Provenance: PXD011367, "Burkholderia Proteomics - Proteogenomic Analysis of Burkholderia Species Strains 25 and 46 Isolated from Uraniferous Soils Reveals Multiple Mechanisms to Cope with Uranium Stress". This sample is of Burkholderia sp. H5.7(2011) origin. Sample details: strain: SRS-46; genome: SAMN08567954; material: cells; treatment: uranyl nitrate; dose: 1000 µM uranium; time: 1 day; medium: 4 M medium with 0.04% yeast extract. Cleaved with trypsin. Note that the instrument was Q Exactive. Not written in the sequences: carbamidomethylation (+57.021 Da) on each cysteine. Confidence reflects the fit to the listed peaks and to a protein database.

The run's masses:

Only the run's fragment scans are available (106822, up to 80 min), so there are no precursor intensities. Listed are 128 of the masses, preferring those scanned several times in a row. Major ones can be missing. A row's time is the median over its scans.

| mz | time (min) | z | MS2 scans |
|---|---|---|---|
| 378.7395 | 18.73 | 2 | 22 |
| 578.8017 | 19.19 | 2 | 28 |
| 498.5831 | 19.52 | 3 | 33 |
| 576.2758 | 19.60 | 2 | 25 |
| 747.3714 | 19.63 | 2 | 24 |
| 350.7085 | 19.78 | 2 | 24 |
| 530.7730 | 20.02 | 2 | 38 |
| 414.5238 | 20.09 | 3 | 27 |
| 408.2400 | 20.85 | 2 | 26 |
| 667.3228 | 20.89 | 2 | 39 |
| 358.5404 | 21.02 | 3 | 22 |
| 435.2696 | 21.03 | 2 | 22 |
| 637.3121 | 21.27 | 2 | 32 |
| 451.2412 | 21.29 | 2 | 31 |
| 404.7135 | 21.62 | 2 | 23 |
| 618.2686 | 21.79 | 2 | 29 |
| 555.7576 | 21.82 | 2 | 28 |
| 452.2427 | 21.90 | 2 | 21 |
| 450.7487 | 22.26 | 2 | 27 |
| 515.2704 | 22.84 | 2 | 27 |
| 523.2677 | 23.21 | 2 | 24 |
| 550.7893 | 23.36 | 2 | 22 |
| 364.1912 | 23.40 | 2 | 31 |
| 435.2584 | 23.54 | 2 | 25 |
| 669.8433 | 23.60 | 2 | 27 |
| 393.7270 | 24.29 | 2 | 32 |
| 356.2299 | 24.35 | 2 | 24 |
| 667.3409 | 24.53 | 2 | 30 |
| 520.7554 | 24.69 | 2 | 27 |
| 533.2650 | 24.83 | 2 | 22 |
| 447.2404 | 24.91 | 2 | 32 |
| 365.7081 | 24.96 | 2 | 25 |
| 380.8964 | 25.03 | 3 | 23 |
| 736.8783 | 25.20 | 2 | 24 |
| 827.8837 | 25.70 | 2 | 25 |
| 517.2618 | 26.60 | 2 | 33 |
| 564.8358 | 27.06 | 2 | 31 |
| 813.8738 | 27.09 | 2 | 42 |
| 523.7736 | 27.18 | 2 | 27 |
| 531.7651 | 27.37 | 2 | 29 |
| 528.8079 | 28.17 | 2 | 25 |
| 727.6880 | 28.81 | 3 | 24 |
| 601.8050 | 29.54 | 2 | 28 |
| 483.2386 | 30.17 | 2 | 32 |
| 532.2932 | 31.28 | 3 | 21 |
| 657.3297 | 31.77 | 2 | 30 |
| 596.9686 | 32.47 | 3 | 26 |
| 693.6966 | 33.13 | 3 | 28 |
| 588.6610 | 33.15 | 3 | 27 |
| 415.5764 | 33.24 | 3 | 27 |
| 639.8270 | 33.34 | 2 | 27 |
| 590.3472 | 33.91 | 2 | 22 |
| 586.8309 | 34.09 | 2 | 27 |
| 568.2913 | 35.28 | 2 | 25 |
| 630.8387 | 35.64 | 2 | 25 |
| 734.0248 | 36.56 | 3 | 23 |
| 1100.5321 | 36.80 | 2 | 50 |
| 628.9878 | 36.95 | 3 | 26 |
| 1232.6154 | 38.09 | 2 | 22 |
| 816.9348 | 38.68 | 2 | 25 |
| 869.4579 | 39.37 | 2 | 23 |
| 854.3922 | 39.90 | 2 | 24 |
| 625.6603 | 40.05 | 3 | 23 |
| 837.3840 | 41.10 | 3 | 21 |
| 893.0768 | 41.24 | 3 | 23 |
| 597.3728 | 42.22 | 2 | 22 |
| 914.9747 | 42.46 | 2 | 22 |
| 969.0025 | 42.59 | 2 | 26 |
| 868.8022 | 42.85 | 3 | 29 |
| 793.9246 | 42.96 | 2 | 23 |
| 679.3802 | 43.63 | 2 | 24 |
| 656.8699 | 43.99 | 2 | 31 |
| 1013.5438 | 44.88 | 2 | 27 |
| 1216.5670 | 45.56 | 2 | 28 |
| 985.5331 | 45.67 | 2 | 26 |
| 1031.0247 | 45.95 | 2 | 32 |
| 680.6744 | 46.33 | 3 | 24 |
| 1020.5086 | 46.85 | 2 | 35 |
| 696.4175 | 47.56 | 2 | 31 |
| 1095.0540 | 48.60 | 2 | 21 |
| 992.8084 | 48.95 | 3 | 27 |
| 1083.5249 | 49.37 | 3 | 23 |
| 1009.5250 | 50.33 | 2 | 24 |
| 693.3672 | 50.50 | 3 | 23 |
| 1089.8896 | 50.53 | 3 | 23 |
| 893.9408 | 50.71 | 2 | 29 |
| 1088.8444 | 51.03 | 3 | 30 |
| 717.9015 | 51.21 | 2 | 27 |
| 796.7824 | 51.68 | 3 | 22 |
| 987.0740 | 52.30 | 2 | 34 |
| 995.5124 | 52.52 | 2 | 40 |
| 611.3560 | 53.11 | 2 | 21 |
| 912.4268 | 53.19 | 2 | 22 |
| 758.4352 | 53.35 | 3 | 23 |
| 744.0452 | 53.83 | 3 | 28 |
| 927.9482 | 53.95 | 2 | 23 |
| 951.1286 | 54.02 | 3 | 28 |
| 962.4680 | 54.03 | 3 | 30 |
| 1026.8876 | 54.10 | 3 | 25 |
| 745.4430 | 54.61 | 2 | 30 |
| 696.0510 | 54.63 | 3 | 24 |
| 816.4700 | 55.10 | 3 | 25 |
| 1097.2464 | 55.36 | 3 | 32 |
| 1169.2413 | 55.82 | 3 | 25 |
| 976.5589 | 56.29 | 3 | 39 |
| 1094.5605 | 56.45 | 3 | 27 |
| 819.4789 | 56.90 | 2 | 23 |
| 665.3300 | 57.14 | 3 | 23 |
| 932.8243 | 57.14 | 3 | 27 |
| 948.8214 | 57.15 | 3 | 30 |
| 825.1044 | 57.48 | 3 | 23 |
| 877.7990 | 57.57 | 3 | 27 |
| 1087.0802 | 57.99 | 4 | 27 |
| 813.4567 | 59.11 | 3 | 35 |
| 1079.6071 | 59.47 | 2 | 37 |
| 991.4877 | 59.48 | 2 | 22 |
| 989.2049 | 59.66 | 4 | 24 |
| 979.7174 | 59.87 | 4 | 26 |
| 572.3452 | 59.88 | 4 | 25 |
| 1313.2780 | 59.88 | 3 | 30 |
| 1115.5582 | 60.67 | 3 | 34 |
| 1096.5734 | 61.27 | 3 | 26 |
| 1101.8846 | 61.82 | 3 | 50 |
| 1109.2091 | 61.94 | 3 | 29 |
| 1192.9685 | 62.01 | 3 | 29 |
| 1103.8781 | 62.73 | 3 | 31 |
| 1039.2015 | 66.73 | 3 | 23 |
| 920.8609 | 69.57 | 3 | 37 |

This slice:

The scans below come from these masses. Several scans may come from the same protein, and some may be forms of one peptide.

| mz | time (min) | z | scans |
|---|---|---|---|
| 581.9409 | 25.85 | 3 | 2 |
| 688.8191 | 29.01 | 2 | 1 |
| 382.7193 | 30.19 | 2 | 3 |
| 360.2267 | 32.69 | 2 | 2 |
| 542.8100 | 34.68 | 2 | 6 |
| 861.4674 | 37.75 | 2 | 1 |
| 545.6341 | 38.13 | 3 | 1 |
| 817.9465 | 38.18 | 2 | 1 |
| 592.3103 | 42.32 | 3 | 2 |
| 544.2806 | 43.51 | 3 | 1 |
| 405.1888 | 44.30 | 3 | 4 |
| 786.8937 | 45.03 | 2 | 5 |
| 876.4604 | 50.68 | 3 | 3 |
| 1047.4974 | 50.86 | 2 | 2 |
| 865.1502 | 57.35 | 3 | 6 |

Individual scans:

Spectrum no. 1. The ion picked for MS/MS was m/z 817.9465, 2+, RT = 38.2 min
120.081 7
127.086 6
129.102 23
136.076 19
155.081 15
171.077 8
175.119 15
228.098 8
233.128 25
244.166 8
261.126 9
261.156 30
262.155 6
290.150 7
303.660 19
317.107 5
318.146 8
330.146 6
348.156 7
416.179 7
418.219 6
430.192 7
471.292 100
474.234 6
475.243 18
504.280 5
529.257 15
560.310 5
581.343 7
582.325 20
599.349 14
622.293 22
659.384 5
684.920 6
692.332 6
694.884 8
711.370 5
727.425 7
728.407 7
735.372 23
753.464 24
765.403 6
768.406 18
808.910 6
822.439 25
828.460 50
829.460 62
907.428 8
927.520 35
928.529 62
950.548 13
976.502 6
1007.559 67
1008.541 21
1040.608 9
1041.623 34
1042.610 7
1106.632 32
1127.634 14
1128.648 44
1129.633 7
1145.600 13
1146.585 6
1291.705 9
Peak identities:
y1 175.12
y2 262.16
y5 560.31
y6 659.38
y7 822.44
y8 950.55
y9 1007.56
y9++ 504.28
y10 1106.63
y14++ 768.41
b4 416.18
b5 529.26
b9 976.50
NSD internal 317.11
NSDL internal 430.19
imm(Y) 136.08
Shortlist: {"VNSDLVGKYVNIASR": 0.99}
From: Methionine--tRNA ligase (metG, A0A1B4LG83, Burkholderia ubonensis)
Probable co-eluting peptide: STGPYSLVTQQPLGGK/2 at m/z 816.93, with y3 261.16, y5 471.29, y6 599.35, y9 927.52, y10 1040.61, y11 1127.63

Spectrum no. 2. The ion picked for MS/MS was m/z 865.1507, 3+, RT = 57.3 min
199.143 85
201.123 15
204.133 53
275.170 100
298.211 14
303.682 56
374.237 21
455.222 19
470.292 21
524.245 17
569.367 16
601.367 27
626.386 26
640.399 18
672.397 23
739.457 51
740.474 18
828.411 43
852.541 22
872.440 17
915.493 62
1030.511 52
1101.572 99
Peak identities:
y2 204.13
y3 275.17
y4 374.24
y6 601.37
y7 672.40
y9 915.49
y10 1030.51
y11 1101.57
b2 199.14
b3 298.21
b6 569.37
b7 626.39
b8 739.46
b9 852.54
y5-NH3 470.29
VT internal 201.12
PVGNS internal 455.22
Shortlist: {"VVVTGLGLISPVGNSVADGWANLVAGK": 0.99}
From: a variant or close relative of 3-oxoacyl-[acyl-carrier-protein] synthase 2 (fabF, A0A2S8IVM6, Burkholderia cepacia)

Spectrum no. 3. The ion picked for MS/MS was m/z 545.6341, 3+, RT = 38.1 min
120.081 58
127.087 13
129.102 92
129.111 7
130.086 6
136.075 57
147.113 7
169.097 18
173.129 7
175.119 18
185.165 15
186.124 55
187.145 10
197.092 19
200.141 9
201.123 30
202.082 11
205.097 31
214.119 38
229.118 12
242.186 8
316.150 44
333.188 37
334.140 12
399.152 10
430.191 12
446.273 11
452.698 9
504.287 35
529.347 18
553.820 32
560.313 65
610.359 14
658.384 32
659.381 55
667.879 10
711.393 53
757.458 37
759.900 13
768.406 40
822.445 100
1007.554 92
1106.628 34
Same neutral mass as scan 1, in a different charge state and at about the same time. Recurring here: that scan's y1, y5, y6, y7, y9, y9++, y10 and y14++.
Peak identities:
y1 175.12
y3 333.19
y4 446.27
y5 560.31
y6 659.38
y7 822.45
y9 1007.55
y9++ 504.29
y10 1106.63
y10++ 553.82
y11++ 610.36
y12++ 667.88
y13++ 711.39
y14++ 768.41
b2 214.12
y14-NH3++ 759.90
b2-NH3 197.09
b4-NH3 399.15
a2 186.12
DL-CO internal 201.12
NS internal 202.08
DL internal 229.12
SDL internal 316.15
NSDL internal 430.19
imm(Y) 136.08
Shortlist: {"VNSDLVGKYVNIASR": 0.99}
From: Methionine--tRNA ligase (metG, A0A1B4LG83, Burkholderia ubonensis)

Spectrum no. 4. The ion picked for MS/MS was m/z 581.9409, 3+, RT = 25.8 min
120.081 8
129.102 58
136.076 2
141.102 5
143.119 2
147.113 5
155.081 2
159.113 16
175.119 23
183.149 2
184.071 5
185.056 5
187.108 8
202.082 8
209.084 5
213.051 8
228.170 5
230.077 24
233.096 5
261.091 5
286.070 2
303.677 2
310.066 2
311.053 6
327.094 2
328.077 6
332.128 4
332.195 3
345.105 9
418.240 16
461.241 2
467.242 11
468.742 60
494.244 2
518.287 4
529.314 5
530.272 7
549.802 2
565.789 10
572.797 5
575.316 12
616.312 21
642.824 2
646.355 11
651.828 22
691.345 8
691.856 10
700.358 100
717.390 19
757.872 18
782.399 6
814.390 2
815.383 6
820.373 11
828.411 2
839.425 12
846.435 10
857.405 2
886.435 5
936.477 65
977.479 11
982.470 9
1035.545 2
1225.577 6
Peak identities:
y1 175.12
y3 418.24
y8++ 530.27
y9++ 565.79
y10++ 616.31
y11++ 651.83
y12++ 700.36
y12+++ 467.24
y13++ 757.87
y14++ 815.38
b2 230.08
b3 345.11
y11-H2O++ 642.82
y12-H2O++ 691.35
b2-NH3 213.05
b3-H2O 327.09
b3-NH3 328.08
a2 202.08
Shortlist: {"NDDPATASRPWDKDR": 0.99}
From: 3-oxoacyl-[acyl-carrier-protein] synthase 2 (fabF, A0A2S8IVM6, Burkholderia cepacia)

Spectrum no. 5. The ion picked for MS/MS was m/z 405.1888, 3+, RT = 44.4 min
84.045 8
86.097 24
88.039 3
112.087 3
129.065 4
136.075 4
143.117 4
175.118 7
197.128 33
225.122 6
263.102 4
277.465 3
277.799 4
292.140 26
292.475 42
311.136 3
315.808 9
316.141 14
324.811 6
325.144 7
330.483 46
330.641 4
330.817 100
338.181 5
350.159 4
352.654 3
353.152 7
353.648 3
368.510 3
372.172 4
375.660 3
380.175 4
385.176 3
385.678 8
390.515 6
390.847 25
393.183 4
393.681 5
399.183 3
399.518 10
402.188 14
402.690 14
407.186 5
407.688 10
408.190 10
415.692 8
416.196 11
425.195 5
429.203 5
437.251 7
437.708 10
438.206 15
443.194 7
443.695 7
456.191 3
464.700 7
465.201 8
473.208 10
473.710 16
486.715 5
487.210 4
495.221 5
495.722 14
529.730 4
Peak identities: none made
Shortlist: not identified

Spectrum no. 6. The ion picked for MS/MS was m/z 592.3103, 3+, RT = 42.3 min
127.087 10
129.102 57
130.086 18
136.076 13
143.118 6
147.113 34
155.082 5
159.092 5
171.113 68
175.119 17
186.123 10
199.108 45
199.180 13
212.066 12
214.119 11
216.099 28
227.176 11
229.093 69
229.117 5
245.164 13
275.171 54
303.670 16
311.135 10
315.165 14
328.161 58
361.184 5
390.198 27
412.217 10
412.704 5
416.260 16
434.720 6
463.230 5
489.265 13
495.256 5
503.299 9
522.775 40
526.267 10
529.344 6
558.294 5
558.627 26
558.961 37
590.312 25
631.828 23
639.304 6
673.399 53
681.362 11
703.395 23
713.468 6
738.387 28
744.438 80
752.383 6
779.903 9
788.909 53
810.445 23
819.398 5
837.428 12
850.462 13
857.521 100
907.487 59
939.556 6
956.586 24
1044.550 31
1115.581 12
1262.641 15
Peak identities:
y1 147.11
y3 275.17
y4 390.20
y5 489.27
y6 590.31
y7 703.40
y8 850.46
y9 907.49
y10 1044.55
y10++ 522.78
y11 1115.58
y11++ 558.29
y12 1262.64
y12++ 631.83
y13++ 681.36
y14++ 738.39
y15++ 788.91
y16++ 837.43
y16+++ 558.63
b2 199.11
b8++ 434.72
b9++ 463.23
y1-H2O 129.10
y1-NH3 130.09
y15-H2O++ 779.90
b5-H2O 495.26
a2 171.11
NV-CO internal 186.12
NV internal 214.12
TN internal 216.10
TNV internal 315.17
NVF internal 361.18
PTNV internal 412.22
y16+++ isotope 558.96
Shortlist: {"TPTNVFAHGFLTVDGAK": 0.99}
From: Methionine--tRNA ligase (metG, A0A1B4LG83, Burkholderia ubonensis)
Probable co-eluting peptide: NNVLAGLSAGLR/2 at m/z 592.84, with y1 175.12, b2 229.09, b3 328.16, y4 416.26, y7 673.40, y8 744.44, y9 857.52, y10 956.59

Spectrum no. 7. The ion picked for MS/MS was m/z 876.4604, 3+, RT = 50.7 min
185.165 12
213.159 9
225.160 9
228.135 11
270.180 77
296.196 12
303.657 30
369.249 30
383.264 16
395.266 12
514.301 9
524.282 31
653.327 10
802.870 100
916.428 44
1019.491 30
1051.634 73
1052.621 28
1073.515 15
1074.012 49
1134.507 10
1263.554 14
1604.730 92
Peak identities:
y5 653.33
y8 1019.49
y9 1134.51
y10 1263.55
y13 1604.73
y13++ 802.87
y16++ 916.43
y20++ 1073.52
b3 270.18
b4 383.26
VL-CO internal 185.17
VL internal 213.16
GIG internal 228.14
GVLV internal 369.25
Shortlist: {"IGVLVGSGIGGLPMIEDTHQTYVDR": 0.90}
From: 3-oxoacyl-[acyl-carrier-protein] synthase 2 (fabF, A0A2S8IVM6, Burkholderia cepacia)

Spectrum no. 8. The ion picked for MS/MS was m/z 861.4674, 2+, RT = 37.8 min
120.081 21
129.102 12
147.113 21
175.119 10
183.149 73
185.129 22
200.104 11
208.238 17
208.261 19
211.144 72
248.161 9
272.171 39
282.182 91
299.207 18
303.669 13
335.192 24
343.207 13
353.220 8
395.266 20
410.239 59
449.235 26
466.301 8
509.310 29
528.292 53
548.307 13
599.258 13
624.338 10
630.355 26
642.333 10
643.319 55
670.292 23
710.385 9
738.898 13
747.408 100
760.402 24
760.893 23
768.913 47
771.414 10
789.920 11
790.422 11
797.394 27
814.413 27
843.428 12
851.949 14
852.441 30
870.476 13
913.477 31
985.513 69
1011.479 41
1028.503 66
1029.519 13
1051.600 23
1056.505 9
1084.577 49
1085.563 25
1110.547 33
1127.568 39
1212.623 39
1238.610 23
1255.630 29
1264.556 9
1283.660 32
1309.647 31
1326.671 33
Peak identities:
y1 147.11
y2 248.16
y3 335.19
y4 449.24
y5 548.31
y9 1051.60
y11++ 630.36
y14++ 789.92
b6 599.26
b7 670.29
y1-H2O 129.10
b10-H2O 1056.51
b12-NH3 1255.63
precursor-H2O++ 851.95
precursor-NH3++ 852.44
imm(F) 120.08
y14++ isotope 790.42
Shortlist: {"AAFGDHAYKLVVNSTK picked at isotope +1": 0.90}
From: a variant or close relative of 3-oxoacyl-[acyl-carrier-protein] synthase 2 (fabF, A0A2S8IVM6, Burkholderia cepacia)

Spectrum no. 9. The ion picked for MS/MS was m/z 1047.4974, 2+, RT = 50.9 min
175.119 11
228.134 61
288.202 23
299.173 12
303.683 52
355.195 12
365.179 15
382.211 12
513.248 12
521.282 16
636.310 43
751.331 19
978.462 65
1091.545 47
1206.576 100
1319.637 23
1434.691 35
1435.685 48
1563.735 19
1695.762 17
Peak identities:
y1 175.12
y4 521.28
y5 636.31
y6 751.33
y8 978.46
y9 1091.55
y10 1206.58
y12 1434.69
y13 1563.74
b2 228.13
b3 299.17
b4-H2O 382.21
b5-H2O 513.25
y12 isotope 1435.69
Shortlist: {"LNATMEDIDLNLDDFQAR": 0.50, "LNATMEDLDLNLDDFQAR": 0.50}
From: Methionine--tRNA ligase (metG, A0A1B4LG83, Burkholderia ubonensis)

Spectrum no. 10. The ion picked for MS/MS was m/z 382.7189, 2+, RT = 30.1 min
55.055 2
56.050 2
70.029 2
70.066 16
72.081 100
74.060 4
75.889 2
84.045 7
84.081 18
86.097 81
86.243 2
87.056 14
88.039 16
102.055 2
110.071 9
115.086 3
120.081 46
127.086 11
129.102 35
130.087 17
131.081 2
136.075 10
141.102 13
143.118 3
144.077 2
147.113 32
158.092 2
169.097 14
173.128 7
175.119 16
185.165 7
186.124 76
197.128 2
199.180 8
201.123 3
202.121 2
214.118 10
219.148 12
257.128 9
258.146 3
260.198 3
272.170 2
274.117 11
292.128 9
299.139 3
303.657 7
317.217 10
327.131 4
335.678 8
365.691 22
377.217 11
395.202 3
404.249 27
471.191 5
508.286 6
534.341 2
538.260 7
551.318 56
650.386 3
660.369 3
Peak identities:
y1 147.11
y2 260.20
y3 317.22
y4 404.25
y5 551.32
y6 650.39
b2 214.12
y1-H2O 129.10
y1-NH3 130.09
a1 87.06
a2 186.12
SGI internal 258.15
FSG-H2O internal 274.12
FSG internal 292.13
imm(V) 72.08
imm(K-NH3) 84.08
imm(L/I) 86.10
imm(F) 120.08
Shortlist: {"NVFSGIK": 0.99}
From: Methionine--tRNA ligase (metG, A0A1B4LG83, Burkholderia ubonensis)

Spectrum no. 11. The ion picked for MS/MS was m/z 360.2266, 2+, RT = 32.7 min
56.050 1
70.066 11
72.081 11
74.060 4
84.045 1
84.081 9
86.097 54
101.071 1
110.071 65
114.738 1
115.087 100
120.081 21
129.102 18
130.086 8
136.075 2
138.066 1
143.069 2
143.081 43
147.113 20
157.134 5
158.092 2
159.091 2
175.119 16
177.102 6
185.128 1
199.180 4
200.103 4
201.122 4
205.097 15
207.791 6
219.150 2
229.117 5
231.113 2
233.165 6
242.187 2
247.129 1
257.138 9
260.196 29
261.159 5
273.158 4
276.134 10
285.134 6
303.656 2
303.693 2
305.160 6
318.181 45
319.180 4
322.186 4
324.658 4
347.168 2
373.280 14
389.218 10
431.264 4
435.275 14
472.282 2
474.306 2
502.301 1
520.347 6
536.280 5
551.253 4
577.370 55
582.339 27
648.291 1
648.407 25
Peak identities:
y1 147.11
y2 260.20
y3 373.28
y4 520.35
y5 577.37
y6 648.41
b2 143.08
b3 200.10
b4 347.17
y1-H2O 129.10
y1-NH3 130.09
y2-H2O 242.19
a2 115.09
GF-CO internal 177.10
GF internal 205.10
FL-CO internal 233.17
FL internal 261.16
AGF internal 276.13
GFL internal 318.18
AGFL internal 389.22
GFLI internal 431.26
imm(K-NH3) 84.08
imm(L/I) 86.10
imm(F) 120.08
Shortlist: {"AAGFLIK": 0.50, "AAGFLLK": 0.50}
From: Methionine--tRNA ligase (metG, A0A1B4LG83, Burkholderia ubonensis)

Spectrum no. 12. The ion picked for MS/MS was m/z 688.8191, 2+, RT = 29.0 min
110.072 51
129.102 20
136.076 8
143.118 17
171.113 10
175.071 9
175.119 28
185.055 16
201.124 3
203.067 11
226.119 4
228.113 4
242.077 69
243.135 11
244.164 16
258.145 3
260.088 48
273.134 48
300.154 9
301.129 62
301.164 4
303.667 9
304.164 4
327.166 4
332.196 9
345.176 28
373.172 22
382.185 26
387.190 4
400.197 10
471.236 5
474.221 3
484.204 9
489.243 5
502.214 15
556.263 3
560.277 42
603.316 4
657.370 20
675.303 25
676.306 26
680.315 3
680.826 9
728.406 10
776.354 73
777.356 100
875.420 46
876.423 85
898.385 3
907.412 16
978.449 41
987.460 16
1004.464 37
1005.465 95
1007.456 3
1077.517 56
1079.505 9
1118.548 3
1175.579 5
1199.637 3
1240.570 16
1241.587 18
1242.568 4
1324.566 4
Peak identities:
y1 175.12
y2 304.16
y4 489.24
y5 560.28
y6 675.30
y7 776.35
y8 875.42
y9 1004.46
b2 203.07
b3 260.09
b4 373.17
b5 502.21
y4-H2O 471.24
b2-H2O 185.06
b3-H2O 242.08
b5-H2O 484.20
a2 175.07
a4 345.18
a5 474.22
SGL internal 258.15
GLE internal 300.15
SGLE internal 387.19
Shortlist: {"DSGLEVTDANAER": 0.99}
From: 3-oxoacyl-[acyl-carrier-protein] synthase 2 (fabF, A0A2S8IVM6, Burkholderia cepacia)

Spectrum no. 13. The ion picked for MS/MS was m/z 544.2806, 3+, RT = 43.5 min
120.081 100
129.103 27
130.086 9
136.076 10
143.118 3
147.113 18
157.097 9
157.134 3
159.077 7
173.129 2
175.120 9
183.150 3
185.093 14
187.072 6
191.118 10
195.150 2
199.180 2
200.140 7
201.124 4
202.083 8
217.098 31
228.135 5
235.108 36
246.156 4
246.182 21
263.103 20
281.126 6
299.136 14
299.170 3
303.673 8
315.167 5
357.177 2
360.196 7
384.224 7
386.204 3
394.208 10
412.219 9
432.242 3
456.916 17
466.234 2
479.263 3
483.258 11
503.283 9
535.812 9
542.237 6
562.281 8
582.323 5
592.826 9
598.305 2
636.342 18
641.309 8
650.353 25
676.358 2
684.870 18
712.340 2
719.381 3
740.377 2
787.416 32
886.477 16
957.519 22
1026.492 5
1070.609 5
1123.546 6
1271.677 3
Peak identities:
y1 147.11
y2 246.18
y4 432.24
y5 503.28
y6 650.35
y7 787.42
y7++ 394.21
y8 886.48
y9 957.52
y9++ 479.26
y10 1070.61
y11++ 592.83
y12 1271.68
y12++ 636.34
y13++ 684.87
y13+++ 456.92
b2 263.10
y1-H2O 129.10
y1-NH3 130.09
y13-NH3++ 676.36
a2 235.11
PS-CO internal 157.10
GE-CO internal 159.08
PS internal 185.09
GE internal 187.07
NL-CO internal 200.14
SN internal 202.08
NL internal 228.14
PSN-H2O internal 281.13
PSN internal 299.14
NLA internal 299.17
SNL internal 315.17
AGEV internal 357.18
SNLA internal 386.20
PSNL internal 412.22
PSNLA internal 483.26
PSNLAV internal 582.32
imm(F) 120.08
Shortlist: {"FDPSNLAVHFAGEVK": 0.99}
From: 3-oxoacyl-[acyl-carrier-protein] synthase 2 (fabF, A0A2S8IVM6, Burkholderia cepacia)

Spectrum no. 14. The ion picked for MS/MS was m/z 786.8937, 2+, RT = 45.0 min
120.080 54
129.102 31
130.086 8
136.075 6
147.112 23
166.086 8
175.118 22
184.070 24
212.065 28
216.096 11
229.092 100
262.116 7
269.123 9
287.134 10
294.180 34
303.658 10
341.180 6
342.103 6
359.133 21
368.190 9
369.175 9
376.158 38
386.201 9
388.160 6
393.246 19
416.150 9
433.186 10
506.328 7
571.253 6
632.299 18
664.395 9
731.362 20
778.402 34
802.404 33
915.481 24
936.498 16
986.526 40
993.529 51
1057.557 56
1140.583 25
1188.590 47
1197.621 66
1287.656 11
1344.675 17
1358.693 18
Peak identities:
y1 147.11
y2 294.18
y3 393.25
y4 506.33
y6 664.40
y9 936.50
y10 993.53
y11 1140.58
y12 1197.62
y13 1344.68
b2 229.09
b3 376.16
b4 433.19
y1-H2O 129.10
y1-NH3 130.09
b2-NH3 212.07
b3-NH3 359.13
b4-NH3 416.15
TN internal 216.10
NF internal 262.12
NGTL internal 386.20
imm(F) 120.08
Shortlist: {"NNFGFGGTNGTLVFK": 0.99}
From: 3-oxoacyl-[acyl-carrier-protein] synthase 2 (fabF, A0A2S8IVM6, Burkholderia cepacia)

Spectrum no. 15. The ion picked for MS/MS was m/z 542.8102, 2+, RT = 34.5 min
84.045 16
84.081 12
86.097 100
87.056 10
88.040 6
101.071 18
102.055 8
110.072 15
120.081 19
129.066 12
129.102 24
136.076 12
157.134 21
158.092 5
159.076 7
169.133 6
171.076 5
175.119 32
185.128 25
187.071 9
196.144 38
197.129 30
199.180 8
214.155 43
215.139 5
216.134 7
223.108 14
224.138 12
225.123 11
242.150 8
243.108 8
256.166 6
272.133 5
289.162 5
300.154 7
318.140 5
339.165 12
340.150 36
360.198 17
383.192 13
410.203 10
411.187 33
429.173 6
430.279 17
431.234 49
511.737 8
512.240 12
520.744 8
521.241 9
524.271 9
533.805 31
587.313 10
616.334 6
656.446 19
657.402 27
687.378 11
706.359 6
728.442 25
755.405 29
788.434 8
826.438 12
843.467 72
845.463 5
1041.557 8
Peak identities:
y1 175.12
y2 289.16
y3 360.20
y4 431.23
y6 657.40
y7 728.44
y8 843.47
b2 242.15
y1-NH3 158.09
y2-NH3 272.13
y8-NH3 826.44
b2-H2O 224.14
b2-NH3 225.12
b3-H2O 339.17
b3-NH3 340.15
b4-H2O 410.20
b4-NH3 411.19
b5-NH3 524.27
a1 101.07
a2 214.16
precursor-H2O++ 533.81
AL-CO internal 157.13
DA-CO internal 159.08
AL internal 185.13
DA internal 187.07
LAA internal 256.17
IDA internal 300.15
imm(Q-NH3) 84.05
imm(L/I) 86.10
imm(N) 87.06
imm(D) 88.04
Shortlist: {"QIDALLAANR": 0.99}
From: Methionine--tRNA ligase (metG, A0A1B4LG83, Burkholderia ubonensis)

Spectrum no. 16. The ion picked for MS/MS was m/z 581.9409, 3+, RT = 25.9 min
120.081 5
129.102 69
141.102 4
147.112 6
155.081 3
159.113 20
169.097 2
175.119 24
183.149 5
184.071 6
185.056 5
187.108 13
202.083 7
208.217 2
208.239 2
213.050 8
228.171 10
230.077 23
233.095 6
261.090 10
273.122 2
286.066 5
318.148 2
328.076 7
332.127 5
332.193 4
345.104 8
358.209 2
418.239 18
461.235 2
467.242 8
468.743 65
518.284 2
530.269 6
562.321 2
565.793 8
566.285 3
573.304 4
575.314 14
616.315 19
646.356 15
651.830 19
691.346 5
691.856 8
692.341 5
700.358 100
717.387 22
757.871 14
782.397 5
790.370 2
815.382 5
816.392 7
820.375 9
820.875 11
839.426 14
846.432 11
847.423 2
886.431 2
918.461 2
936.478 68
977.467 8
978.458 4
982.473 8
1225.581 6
Same precursor as scan 4 and at about the same time. Shared peaks include that scan's y8++, y9++, y10++, y11++, y12++, y12+++, y13++ and y14++.
Peak identities:
y1 175.12
y3 418.24
y6 816.39
y8++ 530.27
y9++ 565.79
y10++ 616.32
y11++ 651.83
y12++ 700.36
y12+++ 467.24
y13++ 757.87
y14++ 815.38
b2 230.08
b3 345.10
y2-NH3 273.12
y12-H2O++ 691.35
b2-NH3 213.05
b3-NH3 328.08
a2 202.08
Shortlist: {"NDDPATASRPWDKDR": 0.99}
From: 3-oxoacyl-[acyl-carrier-protein] synthase 2 (fabF, A0A2S8IVM6, Burkholderia cepacia)

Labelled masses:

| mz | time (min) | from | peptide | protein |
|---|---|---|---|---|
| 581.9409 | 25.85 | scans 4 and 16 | NDDPATASRPWDKDR | fabF |
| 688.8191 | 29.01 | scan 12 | DSGLEVTDANAER | fabF |
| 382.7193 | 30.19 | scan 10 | NVFSGIK | metG |
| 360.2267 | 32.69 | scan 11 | AAGFLIK (I or L uncertain) | metG |
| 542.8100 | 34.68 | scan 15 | QIDALLAANR | metG |
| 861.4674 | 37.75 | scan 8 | AAFGDHAYKLVVNSTK picked at isotope +1 | a variant or close relative of fabF |
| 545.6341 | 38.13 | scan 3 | VNSDLVGKYVNIASR | metG |
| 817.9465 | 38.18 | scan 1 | VNSDLVGKYVNIASR | metG |
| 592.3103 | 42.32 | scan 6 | TPTNVFAHGFLTVDGAK | metG |
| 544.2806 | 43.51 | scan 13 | FDPSNLAVHFAGEVK | fabF |
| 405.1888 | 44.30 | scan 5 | unknown | - |
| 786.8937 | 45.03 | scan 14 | NNFGFGGTNGTLVFK | fabF |
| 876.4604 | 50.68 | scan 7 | IGVLVGSGIGGLPMIEDTHQTYVDR | fabF |
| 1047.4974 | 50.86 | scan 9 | LNATMEDIDLNLDDFQAR (I or L uncertain) | metG |
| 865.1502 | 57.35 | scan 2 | VVVTGLGLISPVGNSVADGWANLVAGK | a variant or close relative of fabF |

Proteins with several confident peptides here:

- Scans 1, 3, 6, 9, 10, 11 and 15: 6 peptides of Methionine--tRNA ligase (metG, A0A1B4LG83, Burkholderia ubonensis). These scans cover residues 332-348, 380-419, 557-566 and 652-658 of its 721 residues.
- Scans 2, 4, 7, 8, 12, 13, 14 and 16: 7 peptides of 3-oxoacyl-[acyl-carrier-protein] synthase 2 (fabF, A0A2S8IVM6, Burkholderia cepacia) or of its close relatives.